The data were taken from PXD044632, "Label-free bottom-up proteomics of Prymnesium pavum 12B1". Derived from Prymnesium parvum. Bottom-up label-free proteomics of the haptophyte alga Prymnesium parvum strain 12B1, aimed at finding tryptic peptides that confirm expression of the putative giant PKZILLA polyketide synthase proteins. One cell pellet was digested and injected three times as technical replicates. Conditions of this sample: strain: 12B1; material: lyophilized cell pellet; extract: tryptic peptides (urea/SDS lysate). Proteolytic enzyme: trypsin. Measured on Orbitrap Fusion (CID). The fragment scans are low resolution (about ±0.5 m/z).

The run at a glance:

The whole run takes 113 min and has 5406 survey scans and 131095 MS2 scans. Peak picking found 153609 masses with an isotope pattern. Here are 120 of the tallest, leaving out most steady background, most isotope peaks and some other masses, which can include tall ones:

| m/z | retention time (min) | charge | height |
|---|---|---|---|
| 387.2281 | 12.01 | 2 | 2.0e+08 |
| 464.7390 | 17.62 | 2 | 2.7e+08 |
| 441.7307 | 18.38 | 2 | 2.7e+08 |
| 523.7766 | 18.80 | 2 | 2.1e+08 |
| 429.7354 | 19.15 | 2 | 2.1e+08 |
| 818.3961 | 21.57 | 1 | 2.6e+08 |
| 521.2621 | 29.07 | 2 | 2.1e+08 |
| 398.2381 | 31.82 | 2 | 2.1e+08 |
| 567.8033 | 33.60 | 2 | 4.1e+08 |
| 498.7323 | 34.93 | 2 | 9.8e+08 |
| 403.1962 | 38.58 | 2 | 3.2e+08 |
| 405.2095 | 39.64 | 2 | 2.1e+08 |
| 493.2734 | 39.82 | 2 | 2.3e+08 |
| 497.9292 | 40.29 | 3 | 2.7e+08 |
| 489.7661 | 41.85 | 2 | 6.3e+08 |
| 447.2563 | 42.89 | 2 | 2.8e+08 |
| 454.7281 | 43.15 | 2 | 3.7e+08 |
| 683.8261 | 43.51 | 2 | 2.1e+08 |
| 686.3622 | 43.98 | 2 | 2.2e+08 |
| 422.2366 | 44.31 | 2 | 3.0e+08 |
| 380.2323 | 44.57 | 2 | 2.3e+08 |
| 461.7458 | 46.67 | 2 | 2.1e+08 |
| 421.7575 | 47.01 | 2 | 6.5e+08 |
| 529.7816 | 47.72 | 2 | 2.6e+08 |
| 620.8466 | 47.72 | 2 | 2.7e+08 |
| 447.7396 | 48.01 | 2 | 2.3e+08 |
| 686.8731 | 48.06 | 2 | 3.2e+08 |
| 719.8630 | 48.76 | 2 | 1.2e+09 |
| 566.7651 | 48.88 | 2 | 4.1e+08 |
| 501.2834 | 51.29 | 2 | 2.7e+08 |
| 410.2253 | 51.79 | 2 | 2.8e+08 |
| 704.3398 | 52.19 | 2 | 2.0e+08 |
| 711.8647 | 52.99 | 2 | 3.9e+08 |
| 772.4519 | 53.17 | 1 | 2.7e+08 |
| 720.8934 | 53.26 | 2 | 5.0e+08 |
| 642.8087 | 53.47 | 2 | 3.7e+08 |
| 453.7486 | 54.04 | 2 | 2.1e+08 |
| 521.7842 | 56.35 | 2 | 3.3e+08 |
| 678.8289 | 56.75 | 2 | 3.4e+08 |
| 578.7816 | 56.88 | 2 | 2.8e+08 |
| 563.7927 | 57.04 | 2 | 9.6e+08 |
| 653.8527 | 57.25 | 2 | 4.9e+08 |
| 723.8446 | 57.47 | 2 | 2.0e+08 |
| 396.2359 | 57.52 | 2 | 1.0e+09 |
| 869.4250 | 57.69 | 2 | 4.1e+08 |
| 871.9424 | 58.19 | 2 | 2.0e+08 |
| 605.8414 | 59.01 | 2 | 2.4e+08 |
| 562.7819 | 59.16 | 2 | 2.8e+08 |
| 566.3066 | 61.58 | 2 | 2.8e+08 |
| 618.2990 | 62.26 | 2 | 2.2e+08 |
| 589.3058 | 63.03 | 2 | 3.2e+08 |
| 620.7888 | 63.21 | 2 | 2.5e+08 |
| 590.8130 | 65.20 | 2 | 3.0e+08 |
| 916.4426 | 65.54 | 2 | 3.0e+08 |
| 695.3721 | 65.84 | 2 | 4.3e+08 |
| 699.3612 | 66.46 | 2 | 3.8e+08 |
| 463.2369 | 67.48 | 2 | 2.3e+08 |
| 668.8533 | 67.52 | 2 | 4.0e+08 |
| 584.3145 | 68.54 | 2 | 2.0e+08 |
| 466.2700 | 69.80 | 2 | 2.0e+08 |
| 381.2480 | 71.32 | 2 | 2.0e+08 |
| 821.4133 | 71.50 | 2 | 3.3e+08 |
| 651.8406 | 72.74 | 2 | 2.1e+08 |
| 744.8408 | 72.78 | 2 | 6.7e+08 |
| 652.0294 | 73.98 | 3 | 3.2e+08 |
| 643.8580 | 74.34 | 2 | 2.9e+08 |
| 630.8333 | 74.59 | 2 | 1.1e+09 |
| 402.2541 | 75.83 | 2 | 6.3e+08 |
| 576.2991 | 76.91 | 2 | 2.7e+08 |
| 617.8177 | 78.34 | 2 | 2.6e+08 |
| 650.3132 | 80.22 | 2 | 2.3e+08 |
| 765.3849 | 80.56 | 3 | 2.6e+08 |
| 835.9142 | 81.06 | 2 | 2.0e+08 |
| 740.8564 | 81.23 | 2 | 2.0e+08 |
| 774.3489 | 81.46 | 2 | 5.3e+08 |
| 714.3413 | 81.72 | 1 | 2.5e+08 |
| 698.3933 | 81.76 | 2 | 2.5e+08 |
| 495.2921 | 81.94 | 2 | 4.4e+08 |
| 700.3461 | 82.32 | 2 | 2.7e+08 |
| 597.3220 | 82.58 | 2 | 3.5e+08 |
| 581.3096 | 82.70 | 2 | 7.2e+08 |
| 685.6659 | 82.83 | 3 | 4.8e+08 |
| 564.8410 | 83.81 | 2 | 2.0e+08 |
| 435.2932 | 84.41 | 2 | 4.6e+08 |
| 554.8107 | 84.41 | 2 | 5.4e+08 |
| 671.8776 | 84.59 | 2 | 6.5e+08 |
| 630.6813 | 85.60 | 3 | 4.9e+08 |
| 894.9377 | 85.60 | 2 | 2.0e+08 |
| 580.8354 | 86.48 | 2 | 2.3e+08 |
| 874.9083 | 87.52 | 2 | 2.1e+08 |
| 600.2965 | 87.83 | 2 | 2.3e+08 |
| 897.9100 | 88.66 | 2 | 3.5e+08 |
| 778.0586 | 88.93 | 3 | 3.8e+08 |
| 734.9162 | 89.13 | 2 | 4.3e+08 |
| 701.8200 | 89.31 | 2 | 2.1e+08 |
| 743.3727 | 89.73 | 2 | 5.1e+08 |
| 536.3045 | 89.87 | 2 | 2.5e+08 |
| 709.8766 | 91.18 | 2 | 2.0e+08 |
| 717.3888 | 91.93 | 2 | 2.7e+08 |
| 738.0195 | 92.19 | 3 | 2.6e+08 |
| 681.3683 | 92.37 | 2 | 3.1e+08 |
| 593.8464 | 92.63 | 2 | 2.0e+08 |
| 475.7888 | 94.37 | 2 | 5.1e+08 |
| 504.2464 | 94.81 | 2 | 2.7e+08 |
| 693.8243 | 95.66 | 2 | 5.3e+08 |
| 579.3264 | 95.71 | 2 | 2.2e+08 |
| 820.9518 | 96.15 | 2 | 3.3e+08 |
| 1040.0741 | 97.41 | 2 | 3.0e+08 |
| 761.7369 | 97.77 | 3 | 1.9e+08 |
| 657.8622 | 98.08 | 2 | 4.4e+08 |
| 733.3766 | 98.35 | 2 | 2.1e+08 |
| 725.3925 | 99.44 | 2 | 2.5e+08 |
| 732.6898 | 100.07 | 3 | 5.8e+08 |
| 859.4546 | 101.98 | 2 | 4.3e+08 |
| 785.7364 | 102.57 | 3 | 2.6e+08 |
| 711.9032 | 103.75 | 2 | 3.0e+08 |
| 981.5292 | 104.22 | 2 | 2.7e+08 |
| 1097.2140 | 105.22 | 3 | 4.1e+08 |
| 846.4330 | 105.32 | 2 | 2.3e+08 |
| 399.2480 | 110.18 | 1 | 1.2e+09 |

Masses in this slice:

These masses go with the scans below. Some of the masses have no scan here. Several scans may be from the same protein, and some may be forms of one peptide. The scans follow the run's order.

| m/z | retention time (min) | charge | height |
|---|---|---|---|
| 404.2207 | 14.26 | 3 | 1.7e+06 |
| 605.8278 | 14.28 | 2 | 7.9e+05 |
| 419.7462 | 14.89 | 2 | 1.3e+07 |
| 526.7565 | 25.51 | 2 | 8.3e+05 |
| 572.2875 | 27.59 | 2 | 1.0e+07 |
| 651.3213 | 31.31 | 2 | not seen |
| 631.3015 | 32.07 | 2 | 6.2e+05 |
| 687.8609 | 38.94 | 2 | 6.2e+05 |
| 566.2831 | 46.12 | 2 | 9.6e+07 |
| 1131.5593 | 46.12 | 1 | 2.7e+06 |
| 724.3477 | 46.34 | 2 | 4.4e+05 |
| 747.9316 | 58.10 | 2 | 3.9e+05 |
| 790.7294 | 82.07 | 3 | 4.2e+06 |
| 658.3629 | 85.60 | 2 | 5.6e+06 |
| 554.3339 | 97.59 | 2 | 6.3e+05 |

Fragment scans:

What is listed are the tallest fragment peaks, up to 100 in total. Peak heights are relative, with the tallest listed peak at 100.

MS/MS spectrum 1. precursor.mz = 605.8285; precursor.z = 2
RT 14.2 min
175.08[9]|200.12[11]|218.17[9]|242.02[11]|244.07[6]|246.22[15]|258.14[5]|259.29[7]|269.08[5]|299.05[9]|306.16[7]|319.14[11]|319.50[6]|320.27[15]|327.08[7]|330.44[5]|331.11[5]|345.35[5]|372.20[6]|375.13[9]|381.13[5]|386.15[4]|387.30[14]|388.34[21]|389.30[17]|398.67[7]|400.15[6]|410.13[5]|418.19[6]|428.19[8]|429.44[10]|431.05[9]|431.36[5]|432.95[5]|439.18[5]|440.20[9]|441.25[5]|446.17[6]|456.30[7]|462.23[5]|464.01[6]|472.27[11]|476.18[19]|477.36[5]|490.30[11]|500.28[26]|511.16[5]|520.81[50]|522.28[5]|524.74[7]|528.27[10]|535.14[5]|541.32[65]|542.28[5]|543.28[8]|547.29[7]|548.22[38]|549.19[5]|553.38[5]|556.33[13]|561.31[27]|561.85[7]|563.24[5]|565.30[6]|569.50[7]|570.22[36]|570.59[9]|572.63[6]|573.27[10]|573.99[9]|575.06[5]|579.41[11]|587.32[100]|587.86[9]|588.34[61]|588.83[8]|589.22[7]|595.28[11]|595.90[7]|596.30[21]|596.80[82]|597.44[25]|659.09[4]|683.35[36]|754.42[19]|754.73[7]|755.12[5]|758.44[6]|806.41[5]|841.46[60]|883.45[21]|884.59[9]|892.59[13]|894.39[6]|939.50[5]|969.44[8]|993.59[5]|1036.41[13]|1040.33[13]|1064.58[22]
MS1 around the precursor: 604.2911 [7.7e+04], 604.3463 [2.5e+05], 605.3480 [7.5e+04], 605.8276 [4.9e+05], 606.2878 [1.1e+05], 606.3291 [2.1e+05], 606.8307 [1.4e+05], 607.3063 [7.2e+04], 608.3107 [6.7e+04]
Likeliest peptide: VAAQSAINHTAK
Assignment confidence: 99%
Other candidates: none close
Peaks accounted for:
y2: 218.17
y3: 319.14
y4: 456.30
y5: 570.22
y6: 683.35
y7: 754.42
y8: 841.46
y9: 969.44
y10²⁺: 520.81
y11²⁺: 556.33
b3: 242.02
b6: 528.27
b9: 892.59
b10: 993.59
b11: 1064.58
y2-H2O: 200.12
b5-NH3: 440.20
b6-NH3: 511.16
a6: 500.28
prec-H2O²⁺: 596.80

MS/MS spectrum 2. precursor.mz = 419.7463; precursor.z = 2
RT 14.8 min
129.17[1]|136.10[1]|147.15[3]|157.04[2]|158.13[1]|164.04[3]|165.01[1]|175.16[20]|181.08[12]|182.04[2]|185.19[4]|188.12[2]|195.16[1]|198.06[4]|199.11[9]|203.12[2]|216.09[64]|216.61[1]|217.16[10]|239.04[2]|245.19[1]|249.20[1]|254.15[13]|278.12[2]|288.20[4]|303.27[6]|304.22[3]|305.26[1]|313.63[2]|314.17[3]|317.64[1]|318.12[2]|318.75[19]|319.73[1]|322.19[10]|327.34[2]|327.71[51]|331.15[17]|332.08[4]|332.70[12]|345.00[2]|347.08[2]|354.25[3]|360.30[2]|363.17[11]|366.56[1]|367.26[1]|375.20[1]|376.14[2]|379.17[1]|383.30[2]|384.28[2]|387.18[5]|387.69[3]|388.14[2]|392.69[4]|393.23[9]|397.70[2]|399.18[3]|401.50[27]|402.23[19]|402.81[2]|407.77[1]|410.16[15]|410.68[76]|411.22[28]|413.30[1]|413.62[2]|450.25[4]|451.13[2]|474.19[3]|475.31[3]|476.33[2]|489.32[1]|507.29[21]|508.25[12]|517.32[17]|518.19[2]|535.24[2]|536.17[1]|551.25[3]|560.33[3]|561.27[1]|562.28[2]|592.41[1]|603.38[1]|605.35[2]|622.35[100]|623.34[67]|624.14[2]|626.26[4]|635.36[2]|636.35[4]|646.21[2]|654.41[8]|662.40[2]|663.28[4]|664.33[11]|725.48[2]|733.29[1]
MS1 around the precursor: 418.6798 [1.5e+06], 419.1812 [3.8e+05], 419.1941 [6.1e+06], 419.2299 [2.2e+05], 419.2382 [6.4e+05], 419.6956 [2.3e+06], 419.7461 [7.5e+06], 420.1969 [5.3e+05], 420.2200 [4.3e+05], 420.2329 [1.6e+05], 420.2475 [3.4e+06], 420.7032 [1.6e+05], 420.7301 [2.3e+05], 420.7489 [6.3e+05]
Likeliest peptide: LAHATGLR
Assignment confidence: 99%
Other candidates: none close
Peaks accounted for:
y1: 175.16
y2: 288.20
y5: 517.32
y6: 654.41
y6²⁺: 327.71
y7²⁺: 363.17
b2: 185.19
b3: 322.19
b4: 393.23
b6: 551.25
b7: 664.33
b7²⁺: 332.70
prec-H2O²⁺: 410.68
y5 isotope: 518.19

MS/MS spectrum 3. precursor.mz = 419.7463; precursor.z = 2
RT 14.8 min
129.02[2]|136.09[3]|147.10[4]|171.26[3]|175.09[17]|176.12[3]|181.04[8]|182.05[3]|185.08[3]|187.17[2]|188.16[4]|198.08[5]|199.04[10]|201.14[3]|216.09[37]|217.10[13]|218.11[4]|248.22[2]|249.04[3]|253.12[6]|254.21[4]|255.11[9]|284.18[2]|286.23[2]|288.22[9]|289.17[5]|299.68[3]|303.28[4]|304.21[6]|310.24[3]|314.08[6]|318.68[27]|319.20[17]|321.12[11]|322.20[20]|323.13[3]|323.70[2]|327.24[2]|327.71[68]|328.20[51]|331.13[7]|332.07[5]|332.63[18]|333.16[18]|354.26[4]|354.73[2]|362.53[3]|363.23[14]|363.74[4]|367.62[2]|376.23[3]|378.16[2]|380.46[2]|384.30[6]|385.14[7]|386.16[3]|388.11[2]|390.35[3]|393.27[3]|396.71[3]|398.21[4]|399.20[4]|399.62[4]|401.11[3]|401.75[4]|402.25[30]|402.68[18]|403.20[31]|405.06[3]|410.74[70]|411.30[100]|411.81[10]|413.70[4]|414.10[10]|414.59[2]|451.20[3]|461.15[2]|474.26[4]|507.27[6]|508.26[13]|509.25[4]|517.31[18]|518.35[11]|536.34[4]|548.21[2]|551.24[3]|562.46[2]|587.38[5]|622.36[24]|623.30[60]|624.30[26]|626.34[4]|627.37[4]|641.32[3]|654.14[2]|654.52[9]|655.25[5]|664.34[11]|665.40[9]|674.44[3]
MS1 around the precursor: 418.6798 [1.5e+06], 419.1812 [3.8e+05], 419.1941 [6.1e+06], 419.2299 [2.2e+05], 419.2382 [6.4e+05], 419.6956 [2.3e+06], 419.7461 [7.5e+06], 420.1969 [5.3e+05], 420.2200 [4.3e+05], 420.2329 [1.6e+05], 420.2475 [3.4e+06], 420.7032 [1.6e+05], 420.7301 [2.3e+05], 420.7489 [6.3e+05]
The same precursor as scan 2 and at about the same time. The peaks in common include scan 2's b6, b7, y1, y2, y5, y6, y6²⁺ and y7²⁺.
Likeliest peptide: LAHATGLR
Assignment confidence: 95%
Other candidates: none close
Peaks accounted for:
y1: 175.09
y2: 288.22
y5: 517.31
y6: 654.52
y6²⁺: 327.71
y7²⁺: 363.23
b2: 185.08
b3: 322.20
b4: 393.27
b6: 551.24
b7: 664.34
b3-H2O: 304.21
prec-H2O²⁺: 410.74

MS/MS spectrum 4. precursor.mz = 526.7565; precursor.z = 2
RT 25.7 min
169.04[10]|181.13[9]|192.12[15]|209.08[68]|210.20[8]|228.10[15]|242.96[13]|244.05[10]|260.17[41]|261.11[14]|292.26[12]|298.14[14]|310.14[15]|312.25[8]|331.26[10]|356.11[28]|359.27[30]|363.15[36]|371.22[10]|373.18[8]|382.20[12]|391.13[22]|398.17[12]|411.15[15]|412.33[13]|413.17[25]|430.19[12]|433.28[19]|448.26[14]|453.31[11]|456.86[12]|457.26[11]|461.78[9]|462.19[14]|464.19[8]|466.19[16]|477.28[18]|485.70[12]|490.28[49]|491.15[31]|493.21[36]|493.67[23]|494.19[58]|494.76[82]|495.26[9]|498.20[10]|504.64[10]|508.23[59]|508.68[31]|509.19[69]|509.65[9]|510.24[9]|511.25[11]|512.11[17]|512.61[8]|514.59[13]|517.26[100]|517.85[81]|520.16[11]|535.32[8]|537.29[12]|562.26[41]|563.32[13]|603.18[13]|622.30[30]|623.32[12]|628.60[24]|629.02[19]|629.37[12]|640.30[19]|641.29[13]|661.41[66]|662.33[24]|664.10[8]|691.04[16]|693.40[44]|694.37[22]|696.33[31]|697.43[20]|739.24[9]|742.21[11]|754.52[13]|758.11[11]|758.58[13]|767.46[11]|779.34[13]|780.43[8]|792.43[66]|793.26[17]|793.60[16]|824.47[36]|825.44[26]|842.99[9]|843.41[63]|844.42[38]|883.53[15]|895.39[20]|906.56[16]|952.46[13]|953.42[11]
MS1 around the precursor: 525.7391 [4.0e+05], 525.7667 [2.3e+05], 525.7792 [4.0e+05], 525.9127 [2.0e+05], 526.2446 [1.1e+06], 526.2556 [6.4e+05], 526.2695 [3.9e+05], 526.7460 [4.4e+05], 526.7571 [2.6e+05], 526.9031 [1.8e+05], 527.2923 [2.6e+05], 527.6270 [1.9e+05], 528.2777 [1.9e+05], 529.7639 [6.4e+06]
Likeliest peptide: VC[Carbamidomethyl]VASSVSDK at M+1
Assignment confidence: 85%
Other candidates: none of these [15%]
Peaks accounted for:
y4: 448.26
y5: 535.32
y6: 622.30
y7: 693.40
y8: 792.43
y9: 952.46
b2: 260.17
b3: 359.27
b4: 430.19
a3: 331.26
y6 isotope: 623.32
y7 isotope: 694.37
y8 isotope: 793.26

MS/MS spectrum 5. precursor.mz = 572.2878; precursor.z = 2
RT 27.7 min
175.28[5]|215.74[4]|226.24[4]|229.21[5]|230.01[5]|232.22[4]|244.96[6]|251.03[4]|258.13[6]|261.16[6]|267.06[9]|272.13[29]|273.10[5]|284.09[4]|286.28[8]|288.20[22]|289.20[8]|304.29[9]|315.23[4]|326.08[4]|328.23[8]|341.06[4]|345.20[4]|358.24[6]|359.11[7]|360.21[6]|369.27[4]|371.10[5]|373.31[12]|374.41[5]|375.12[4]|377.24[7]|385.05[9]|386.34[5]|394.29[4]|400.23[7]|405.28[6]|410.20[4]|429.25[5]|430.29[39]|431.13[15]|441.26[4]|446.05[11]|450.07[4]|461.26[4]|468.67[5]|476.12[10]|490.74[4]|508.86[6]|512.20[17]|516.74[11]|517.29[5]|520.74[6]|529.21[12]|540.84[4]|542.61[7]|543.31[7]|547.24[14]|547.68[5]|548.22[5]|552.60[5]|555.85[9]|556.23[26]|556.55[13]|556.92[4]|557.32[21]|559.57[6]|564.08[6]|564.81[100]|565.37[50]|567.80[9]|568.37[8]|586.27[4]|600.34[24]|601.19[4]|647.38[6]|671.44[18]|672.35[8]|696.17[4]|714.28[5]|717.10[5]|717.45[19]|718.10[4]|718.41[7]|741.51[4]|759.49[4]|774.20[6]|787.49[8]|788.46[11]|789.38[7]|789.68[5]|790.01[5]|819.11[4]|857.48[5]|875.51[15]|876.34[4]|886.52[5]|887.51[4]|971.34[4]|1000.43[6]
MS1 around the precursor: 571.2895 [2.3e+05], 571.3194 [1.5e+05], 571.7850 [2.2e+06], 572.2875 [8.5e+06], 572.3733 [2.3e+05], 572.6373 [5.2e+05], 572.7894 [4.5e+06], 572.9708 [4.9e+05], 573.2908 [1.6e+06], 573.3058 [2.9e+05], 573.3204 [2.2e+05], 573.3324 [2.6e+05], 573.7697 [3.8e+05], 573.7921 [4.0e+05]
Likeliest peptide: PFLDAAEQPR
Assignment confidence: 75%
Other candidates: none of these [25%]
Peaks accounted for:
y2: 272.13
y3: 400.23
y4: 529.21
y5: 600.34
y6: 671.44
b3: 358.24
y4-NH3: 512.20
y5 isotope: 601.19
y6 isotope: 672.35

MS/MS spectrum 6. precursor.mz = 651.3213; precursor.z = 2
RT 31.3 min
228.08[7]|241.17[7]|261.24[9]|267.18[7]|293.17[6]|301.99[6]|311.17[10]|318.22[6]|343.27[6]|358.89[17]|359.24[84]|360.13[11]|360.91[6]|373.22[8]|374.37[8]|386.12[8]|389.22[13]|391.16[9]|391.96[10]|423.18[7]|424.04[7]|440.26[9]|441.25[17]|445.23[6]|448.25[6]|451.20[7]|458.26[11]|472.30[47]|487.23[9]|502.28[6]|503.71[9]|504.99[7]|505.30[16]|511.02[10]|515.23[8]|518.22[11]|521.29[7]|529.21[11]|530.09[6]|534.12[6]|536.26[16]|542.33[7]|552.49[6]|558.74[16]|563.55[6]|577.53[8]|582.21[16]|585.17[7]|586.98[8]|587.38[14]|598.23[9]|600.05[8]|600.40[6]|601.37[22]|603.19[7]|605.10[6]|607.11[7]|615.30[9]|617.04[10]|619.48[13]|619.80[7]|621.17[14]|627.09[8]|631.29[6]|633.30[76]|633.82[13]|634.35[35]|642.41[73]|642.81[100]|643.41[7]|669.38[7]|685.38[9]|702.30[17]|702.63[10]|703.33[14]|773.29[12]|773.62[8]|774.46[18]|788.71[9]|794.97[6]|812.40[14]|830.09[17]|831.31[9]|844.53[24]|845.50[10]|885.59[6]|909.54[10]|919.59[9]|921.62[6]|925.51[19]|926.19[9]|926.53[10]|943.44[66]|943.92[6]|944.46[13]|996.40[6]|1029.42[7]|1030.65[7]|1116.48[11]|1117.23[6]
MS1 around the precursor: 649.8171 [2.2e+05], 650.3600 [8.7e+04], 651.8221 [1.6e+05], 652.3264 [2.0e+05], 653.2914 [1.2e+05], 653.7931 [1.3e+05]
Likeliest peptide: GQSGQAATELPSR
Assignment confidence: 99%
Other candidates: none close
Peaks accounted for:
y3: 359.24
y4: 472.30
y5: 601.37
y6: 702.30
y7: 773.29
y8: 844.53
y10: 1029.42
y11: 1116.48
y11²⁺: 558.74
b5: 458.26
b6: 529.21
b7: 600.40
b10: 943.44
y6-NH3: 685.38
b5-H2O: 440.26
b5-NH3: 441.25
b7-H2O: 582.21
b9-H2O: 812.40
b10-H2O: 925.51
prec-H2O²⁺: 642.81
y3 isotope: 360.13
y8 isotope: 845.50

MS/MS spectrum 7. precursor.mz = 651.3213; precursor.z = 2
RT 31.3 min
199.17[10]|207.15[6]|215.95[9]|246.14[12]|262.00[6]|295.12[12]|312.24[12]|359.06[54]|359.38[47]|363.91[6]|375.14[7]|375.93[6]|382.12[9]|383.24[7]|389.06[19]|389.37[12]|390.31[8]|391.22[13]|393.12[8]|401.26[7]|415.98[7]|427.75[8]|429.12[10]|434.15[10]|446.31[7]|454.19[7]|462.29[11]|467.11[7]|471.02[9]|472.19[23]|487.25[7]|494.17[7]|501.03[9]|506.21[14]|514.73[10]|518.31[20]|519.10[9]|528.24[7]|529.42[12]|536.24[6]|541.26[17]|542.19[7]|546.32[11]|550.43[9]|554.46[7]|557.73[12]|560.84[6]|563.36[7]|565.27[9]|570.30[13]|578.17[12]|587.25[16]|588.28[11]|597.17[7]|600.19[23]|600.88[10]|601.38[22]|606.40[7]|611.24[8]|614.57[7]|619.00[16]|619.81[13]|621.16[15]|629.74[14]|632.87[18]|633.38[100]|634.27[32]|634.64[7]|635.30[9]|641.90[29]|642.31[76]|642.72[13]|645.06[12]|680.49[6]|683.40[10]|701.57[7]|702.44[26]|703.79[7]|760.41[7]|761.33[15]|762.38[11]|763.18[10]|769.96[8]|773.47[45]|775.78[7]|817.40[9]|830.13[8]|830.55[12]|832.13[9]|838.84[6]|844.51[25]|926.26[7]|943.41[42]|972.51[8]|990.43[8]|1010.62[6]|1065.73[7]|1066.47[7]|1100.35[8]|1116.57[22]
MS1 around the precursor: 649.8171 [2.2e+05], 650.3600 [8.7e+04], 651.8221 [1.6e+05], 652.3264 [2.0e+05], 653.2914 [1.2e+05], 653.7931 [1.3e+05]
Same precursor as scan 6 and at about the same time. Recurring here: scan 6's b10, y3, y4, y5, y6, y7, y8 and y11.
Likeliest peptide: GQSGQAATELPSR
Assignment confidence: 99%
Other candidates: none close
Peaks accounted for:
y3: 359.06
y4: 472.19
y5: 601.38
y6: 702.44
y7: 773.47
y8: 844.51
y9: 972.51
y11: 1116.57
b10: 943.41
b4-H2O: 312.24
b8-H2O: 683.40
prec-H2O²⁺: 642.31

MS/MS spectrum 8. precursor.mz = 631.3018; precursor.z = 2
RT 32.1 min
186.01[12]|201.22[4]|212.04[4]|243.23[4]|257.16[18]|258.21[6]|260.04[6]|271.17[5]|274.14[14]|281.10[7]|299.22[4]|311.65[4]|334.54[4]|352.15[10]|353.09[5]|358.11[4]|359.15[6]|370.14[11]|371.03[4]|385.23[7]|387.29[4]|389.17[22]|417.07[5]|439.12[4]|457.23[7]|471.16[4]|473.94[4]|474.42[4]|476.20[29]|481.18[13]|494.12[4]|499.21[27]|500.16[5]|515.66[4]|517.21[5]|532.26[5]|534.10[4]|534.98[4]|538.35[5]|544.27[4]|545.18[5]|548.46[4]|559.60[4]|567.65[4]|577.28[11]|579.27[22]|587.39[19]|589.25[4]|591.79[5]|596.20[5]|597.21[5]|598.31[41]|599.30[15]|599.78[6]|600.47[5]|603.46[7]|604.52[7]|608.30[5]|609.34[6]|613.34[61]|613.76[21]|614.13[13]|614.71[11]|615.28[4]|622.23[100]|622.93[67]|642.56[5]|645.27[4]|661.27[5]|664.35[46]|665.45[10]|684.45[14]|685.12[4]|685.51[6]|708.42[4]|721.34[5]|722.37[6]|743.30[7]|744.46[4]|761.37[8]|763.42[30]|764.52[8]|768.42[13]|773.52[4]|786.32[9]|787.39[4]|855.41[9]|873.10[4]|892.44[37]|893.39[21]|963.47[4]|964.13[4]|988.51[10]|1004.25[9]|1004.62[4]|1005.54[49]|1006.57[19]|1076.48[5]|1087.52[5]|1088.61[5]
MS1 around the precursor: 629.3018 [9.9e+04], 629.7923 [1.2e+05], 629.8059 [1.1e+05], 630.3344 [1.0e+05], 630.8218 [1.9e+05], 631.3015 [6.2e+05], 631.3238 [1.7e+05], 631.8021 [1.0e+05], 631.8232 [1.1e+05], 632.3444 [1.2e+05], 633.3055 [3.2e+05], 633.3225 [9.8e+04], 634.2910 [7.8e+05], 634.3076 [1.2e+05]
Likeliest peptide: not identified

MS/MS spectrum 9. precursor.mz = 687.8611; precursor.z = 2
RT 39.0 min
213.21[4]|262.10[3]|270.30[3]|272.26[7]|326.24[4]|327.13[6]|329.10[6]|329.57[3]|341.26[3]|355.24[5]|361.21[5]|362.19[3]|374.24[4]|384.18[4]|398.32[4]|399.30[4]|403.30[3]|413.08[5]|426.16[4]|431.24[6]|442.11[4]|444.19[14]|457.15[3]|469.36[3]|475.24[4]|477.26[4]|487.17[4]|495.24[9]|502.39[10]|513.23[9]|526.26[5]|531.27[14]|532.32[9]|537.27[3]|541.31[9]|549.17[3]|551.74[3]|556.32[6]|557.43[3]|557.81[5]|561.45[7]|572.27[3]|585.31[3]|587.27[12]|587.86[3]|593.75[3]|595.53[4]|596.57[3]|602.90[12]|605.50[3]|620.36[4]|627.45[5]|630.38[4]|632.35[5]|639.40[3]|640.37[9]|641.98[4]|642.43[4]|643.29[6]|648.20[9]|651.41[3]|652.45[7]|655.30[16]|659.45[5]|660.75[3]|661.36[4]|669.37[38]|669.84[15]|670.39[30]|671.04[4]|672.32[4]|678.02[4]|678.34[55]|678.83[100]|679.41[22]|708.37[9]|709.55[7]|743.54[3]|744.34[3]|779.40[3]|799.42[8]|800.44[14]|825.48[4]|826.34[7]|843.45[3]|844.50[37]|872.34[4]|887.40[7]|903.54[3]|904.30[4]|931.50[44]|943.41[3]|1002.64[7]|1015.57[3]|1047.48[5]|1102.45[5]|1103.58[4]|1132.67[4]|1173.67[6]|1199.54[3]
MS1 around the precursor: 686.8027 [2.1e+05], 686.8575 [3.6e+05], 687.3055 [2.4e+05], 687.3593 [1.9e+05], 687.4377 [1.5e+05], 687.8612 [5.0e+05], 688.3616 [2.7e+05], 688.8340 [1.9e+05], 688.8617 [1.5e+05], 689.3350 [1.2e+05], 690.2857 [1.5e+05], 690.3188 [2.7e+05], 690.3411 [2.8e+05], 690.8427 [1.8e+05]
Likeliest peptide: VATTASPVSGTEVR
Assignment confidence: 99%
Other candidates: none close
Peaks accounted for:
y3: 403.30
y5: 561.45
y6: 648.20
y8: 844.50
y9: 931.50
y12²⁺: 602.90
b3: 272.26
b5: 444.19
b6: 531.27
b4-H2O: 355.24
b5-H2O: 426.16
b6-H2O: 513.23
prec-H2O²⁺: 678.83

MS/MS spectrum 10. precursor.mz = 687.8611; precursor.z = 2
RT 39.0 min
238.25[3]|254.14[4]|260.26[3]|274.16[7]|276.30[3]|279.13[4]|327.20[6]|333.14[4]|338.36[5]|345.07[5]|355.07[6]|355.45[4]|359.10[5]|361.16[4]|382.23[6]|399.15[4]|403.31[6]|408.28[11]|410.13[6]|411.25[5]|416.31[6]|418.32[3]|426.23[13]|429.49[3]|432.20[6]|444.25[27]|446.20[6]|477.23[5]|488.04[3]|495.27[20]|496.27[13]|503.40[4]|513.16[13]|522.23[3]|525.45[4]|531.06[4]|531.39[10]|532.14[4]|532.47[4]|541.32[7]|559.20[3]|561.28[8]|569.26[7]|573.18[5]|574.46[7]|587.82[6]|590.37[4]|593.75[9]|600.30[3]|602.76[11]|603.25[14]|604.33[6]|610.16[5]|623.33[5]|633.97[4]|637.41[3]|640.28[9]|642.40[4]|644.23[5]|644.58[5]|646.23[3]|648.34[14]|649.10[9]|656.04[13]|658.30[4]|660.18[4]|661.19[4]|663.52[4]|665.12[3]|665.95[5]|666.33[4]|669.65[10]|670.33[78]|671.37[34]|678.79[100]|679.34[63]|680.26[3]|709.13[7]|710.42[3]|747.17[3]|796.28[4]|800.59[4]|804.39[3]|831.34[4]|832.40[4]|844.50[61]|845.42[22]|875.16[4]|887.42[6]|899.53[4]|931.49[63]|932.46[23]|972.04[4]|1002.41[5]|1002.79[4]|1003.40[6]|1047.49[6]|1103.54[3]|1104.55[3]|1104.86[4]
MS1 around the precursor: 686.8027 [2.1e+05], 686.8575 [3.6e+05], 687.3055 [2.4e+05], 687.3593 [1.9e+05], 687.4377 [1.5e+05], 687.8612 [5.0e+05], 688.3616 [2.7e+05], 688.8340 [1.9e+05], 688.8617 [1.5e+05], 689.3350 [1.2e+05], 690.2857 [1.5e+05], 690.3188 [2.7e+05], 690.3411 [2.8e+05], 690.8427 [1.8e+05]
The same precursor as scan 9 and at about the same time. Recurring here: scan 9's b5, b6, y3, y5, y6, y8, y9 and y12²⁺.
Likeliest peptide: VATTASPVSGTEVR
Assignment confidence: 99%
Other candidates: none close
Peaks accounted for:
y2: 274.16
y3: 403.31
y5: 561.28
y6: 648.34
y8: 844.50
y9: 931.49
y11: 1103.54
y12²⁺: 603.25
b5: 444.25
b6: 531.39
b3-H2O: 254.14
b5-H2O: 426.23
b6-H2O: 513.16
a5: 416.31
prec-H2O²⁺: 678.79
y8 isotope: 845.42
y9 isotope: 932.46

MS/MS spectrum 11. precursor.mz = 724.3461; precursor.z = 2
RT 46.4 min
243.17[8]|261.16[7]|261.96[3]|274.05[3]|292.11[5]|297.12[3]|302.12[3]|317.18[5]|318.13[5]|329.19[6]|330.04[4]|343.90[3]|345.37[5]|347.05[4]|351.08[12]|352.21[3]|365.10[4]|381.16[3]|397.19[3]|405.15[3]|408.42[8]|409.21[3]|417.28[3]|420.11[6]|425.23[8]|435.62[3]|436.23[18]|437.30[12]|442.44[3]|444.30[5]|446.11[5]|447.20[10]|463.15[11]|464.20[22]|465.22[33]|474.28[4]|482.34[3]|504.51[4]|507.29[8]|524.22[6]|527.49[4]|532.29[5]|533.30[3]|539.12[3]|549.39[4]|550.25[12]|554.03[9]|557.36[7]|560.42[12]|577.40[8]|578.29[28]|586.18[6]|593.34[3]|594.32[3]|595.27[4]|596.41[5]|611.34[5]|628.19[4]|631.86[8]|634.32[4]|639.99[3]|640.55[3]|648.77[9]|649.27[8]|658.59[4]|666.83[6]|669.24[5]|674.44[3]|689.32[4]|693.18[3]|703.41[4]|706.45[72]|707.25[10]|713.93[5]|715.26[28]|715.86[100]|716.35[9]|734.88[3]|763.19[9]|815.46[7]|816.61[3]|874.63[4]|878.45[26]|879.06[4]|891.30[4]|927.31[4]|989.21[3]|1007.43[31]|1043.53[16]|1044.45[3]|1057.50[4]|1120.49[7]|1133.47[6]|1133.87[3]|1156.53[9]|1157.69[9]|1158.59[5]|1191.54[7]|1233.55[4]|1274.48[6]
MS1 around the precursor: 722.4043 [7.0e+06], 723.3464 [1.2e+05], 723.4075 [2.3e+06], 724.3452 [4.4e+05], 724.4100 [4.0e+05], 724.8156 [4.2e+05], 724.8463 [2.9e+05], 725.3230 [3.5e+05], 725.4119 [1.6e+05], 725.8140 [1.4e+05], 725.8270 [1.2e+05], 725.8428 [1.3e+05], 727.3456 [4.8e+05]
Likeliest peptide: no peptide assigned

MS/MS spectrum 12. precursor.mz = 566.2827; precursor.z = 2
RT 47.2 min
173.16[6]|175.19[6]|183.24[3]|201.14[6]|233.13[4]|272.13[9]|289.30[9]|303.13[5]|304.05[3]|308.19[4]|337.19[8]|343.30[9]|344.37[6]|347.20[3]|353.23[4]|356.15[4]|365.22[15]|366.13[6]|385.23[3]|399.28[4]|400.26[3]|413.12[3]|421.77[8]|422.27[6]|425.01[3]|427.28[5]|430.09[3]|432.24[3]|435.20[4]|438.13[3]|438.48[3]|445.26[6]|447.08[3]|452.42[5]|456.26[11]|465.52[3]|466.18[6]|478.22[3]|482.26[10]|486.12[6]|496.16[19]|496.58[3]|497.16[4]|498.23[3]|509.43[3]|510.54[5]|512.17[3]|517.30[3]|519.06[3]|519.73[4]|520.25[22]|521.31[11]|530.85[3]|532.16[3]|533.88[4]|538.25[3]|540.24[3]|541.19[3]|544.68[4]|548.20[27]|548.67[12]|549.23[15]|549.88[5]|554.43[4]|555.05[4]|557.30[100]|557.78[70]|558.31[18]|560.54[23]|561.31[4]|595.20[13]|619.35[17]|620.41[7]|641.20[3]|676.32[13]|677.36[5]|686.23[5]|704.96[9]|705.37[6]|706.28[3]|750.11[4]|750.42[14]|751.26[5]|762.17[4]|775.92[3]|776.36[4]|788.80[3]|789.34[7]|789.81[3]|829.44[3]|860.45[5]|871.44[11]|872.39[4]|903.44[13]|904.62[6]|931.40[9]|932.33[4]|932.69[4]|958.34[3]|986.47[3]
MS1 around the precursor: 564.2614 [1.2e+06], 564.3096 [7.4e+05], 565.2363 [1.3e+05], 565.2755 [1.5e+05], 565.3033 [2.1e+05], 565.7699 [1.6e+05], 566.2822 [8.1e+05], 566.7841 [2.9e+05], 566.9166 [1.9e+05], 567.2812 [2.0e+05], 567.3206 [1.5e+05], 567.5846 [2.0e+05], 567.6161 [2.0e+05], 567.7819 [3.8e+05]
Likeliest peptide: SIAALDEEGAR
Assignment confidence: 99%
Other candidates: none close
Peaks accounted for:
y1: 175.19
y3: 303.13
y4: 432.24
y6: 676.32
y7: 789.34
y8: 860.45
y9: 931.40
b2: 201.14
b3: 272.13
b4: 343.30
b5: 456.26
b8: 829.44
y8-H2O²⁺: 421.77
a2: 173.16
prec-H2O²⁺: 557.30
y6 isotope: 677.36
y9 isotope: 932.33

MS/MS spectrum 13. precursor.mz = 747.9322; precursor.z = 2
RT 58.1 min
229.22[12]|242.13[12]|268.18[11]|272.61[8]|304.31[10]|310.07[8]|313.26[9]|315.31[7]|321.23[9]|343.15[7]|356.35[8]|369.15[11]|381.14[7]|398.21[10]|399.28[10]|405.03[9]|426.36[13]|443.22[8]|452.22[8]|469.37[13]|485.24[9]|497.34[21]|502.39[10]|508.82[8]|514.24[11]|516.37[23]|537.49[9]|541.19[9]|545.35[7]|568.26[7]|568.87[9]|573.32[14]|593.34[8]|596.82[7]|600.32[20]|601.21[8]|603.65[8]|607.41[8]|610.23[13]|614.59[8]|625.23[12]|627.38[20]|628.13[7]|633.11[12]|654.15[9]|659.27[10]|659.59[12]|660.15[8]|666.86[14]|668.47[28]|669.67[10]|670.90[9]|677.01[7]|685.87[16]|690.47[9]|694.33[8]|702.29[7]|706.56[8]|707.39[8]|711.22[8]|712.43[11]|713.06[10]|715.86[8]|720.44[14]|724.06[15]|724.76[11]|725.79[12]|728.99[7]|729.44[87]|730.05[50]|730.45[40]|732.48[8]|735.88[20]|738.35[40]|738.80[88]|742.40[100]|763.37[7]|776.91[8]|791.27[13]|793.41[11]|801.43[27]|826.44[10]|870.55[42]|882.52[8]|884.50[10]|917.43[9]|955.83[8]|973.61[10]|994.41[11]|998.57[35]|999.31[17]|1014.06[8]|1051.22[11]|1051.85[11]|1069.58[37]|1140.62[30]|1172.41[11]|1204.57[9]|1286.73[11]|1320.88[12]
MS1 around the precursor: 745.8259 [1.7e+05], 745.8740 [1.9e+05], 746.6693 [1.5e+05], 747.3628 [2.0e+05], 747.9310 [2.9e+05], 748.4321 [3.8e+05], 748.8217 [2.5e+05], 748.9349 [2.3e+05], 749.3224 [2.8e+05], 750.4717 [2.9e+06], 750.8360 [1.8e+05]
Likeliest peptide: GALLAAQKPELVER
Assignment confidence: 99%
Other candidates: none close
Peaks accounted for:
y2: 304.31
y4: 516.37
y6: 742.40
y7: 870.55
y8: 998.57
y9: 1069.58
y10: 1140.62
b3: 242.13
b5: 426.36
b6: 497.34
b13: 1320.88
b7-H2O: 607.41
a5: 398.21
a6: 469.37
y5-H2O or y11²⁺: 627.38
prec-H2O²⁺: 738.80

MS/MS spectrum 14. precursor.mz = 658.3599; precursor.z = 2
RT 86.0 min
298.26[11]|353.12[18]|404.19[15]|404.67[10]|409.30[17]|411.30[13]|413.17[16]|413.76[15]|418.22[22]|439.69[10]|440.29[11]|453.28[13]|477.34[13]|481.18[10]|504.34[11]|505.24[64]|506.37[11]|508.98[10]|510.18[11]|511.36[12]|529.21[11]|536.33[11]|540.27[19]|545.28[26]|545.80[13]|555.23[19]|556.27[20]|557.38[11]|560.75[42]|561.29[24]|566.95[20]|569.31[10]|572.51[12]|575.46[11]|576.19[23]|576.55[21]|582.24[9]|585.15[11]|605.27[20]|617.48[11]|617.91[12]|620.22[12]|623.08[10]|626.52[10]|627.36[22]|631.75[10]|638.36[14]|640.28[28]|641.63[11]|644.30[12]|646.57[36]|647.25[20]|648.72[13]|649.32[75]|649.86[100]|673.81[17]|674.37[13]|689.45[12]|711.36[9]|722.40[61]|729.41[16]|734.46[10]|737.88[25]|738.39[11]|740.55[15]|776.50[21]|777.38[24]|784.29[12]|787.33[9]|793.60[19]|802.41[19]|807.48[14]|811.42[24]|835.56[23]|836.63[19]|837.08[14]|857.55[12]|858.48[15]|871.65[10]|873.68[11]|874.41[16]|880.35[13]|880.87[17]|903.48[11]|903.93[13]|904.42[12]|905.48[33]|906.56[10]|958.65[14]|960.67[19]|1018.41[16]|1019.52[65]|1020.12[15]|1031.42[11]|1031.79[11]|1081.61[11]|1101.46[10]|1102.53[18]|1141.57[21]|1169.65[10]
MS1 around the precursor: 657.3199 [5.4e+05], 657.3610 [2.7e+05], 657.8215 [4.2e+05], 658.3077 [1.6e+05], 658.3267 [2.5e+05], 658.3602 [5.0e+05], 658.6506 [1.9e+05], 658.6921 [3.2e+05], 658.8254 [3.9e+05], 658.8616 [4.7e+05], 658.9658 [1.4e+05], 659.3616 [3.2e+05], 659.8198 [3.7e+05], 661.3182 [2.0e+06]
Likeliest peptide: SPLLESLASTAAR
Assignment confidence: 99%
Other candidates: none close
Peaks accounted for:
y4: 418.22
y5: 505.24
y7: 689.45
y8: 776.50
y9: 905.48
b3: 298.26
b4: 411.30
b5: 540.27
b6: 627.36
b8: 811.42
b12: 1141.57
b7-H2O: 722.40
prec-H2O²⁺: 649.32
y5 isotope: 506.37
y9 isotope: 906.56

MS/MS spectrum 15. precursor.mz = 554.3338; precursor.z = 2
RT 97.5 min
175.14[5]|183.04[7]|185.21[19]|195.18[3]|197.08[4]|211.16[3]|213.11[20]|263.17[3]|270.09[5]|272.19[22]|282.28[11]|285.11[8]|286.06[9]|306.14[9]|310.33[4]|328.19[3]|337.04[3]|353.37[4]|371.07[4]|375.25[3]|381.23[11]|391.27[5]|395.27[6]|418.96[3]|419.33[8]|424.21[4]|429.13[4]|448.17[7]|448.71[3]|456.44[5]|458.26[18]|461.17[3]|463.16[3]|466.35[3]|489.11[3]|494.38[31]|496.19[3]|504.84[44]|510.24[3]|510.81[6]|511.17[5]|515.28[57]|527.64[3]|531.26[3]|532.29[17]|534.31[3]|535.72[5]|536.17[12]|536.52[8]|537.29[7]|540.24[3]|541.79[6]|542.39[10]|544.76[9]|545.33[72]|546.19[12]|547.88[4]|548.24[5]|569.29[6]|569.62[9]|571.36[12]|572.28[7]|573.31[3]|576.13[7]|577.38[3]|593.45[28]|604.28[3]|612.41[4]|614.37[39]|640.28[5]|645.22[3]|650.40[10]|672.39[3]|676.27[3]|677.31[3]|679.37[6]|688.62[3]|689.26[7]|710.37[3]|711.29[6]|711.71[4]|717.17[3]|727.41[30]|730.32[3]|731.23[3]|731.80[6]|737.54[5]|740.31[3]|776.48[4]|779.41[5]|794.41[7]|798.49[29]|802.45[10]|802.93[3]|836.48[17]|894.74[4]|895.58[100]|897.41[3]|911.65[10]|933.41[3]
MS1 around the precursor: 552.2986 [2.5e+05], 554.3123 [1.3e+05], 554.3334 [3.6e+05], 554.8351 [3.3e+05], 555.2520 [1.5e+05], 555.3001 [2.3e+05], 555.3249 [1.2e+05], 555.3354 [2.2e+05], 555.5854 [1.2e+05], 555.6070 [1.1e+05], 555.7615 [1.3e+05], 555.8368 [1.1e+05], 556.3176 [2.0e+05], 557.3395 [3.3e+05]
Likeliest peptide: VPLALVGWPR
Assignment confidence: 99%
Other candidates: none close
Peaks accounted for:
y1: 175.14
y2: 272.19
y3: 458.26
y4: 515.28
y5: 614.37
y6: 727.41
y7: 798.49
y8: 911.65
y9²⁺: 504.84
b2: 197.08
b4: 381.23
b5: 494.38
b6: 593.45
b7: 650.40
b8: 836.48
y6-NH3: 710.37
a3: 282.28
prec-H2O²⁺: 545.33

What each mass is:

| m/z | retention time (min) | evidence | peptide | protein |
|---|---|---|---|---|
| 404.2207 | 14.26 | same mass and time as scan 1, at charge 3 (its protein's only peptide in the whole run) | VAAQSAINHTAK | Response regulatory domain-containing protein (A0AB34IJ33) (rests on one peptide) |
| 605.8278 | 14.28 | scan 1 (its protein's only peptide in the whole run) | VAAQSAINHTAK | Response regulatory domain-containing protein (A0AB34IJ33) (rests on one peptide) |
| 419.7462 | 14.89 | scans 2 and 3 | LAHATGLR | Protein xylosyltransferase (A0AB34JPM7) |
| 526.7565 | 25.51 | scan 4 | VC[Carbamidomethyl]VASSVSDK at M+1 | Fructose-bisphosphatase (A0AB34IUS8) |
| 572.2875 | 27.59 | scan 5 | PFLDAAEQPR (uncertain) | - |
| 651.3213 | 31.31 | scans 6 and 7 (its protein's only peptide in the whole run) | GQSGQAATELPSR | Uncharacterized protein (A0AB34ICU4) (rests on one peptide) |
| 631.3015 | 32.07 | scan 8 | no label | - |
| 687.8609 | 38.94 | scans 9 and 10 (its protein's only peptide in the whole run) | VATTASPVSGTEVR | Glutamine amidotransferase type-2 domain-containing protein (A0AB34J955) (rests on one peptide) |
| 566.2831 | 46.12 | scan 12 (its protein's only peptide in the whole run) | SIAALDEEGAR | DH domain-containing protein (A0AB34IW65) (rests on one peptide) |
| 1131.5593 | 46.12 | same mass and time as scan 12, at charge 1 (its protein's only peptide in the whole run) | SIAALDEEGAR | DH domain-containing protein (A0AB34IW65) (rests on one peptide) |
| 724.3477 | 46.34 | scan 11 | no label | - |
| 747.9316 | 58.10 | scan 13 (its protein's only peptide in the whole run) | GALLAAQKPELVER | Uncharacterized protein (A0AB34ILD7) (rests on one peptide) |
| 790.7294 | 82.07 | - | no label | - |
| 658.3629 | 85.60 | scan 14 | SPLLESLASTAAR | Protein xylosyltransferase (A0AB34JPM7) |
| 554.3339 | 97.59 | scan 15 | VPLALVGWPR | Nudix hydrolase domain-containing protein (A0AB34IMN4) |

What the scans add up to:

- Scans 2, 3 and 14: 2 peptides of Protein xylosyltransferase (AB1Y20_018314, A0AB34JPM7). These scans cover residues 175-182 and 410-422 of its 453 residues.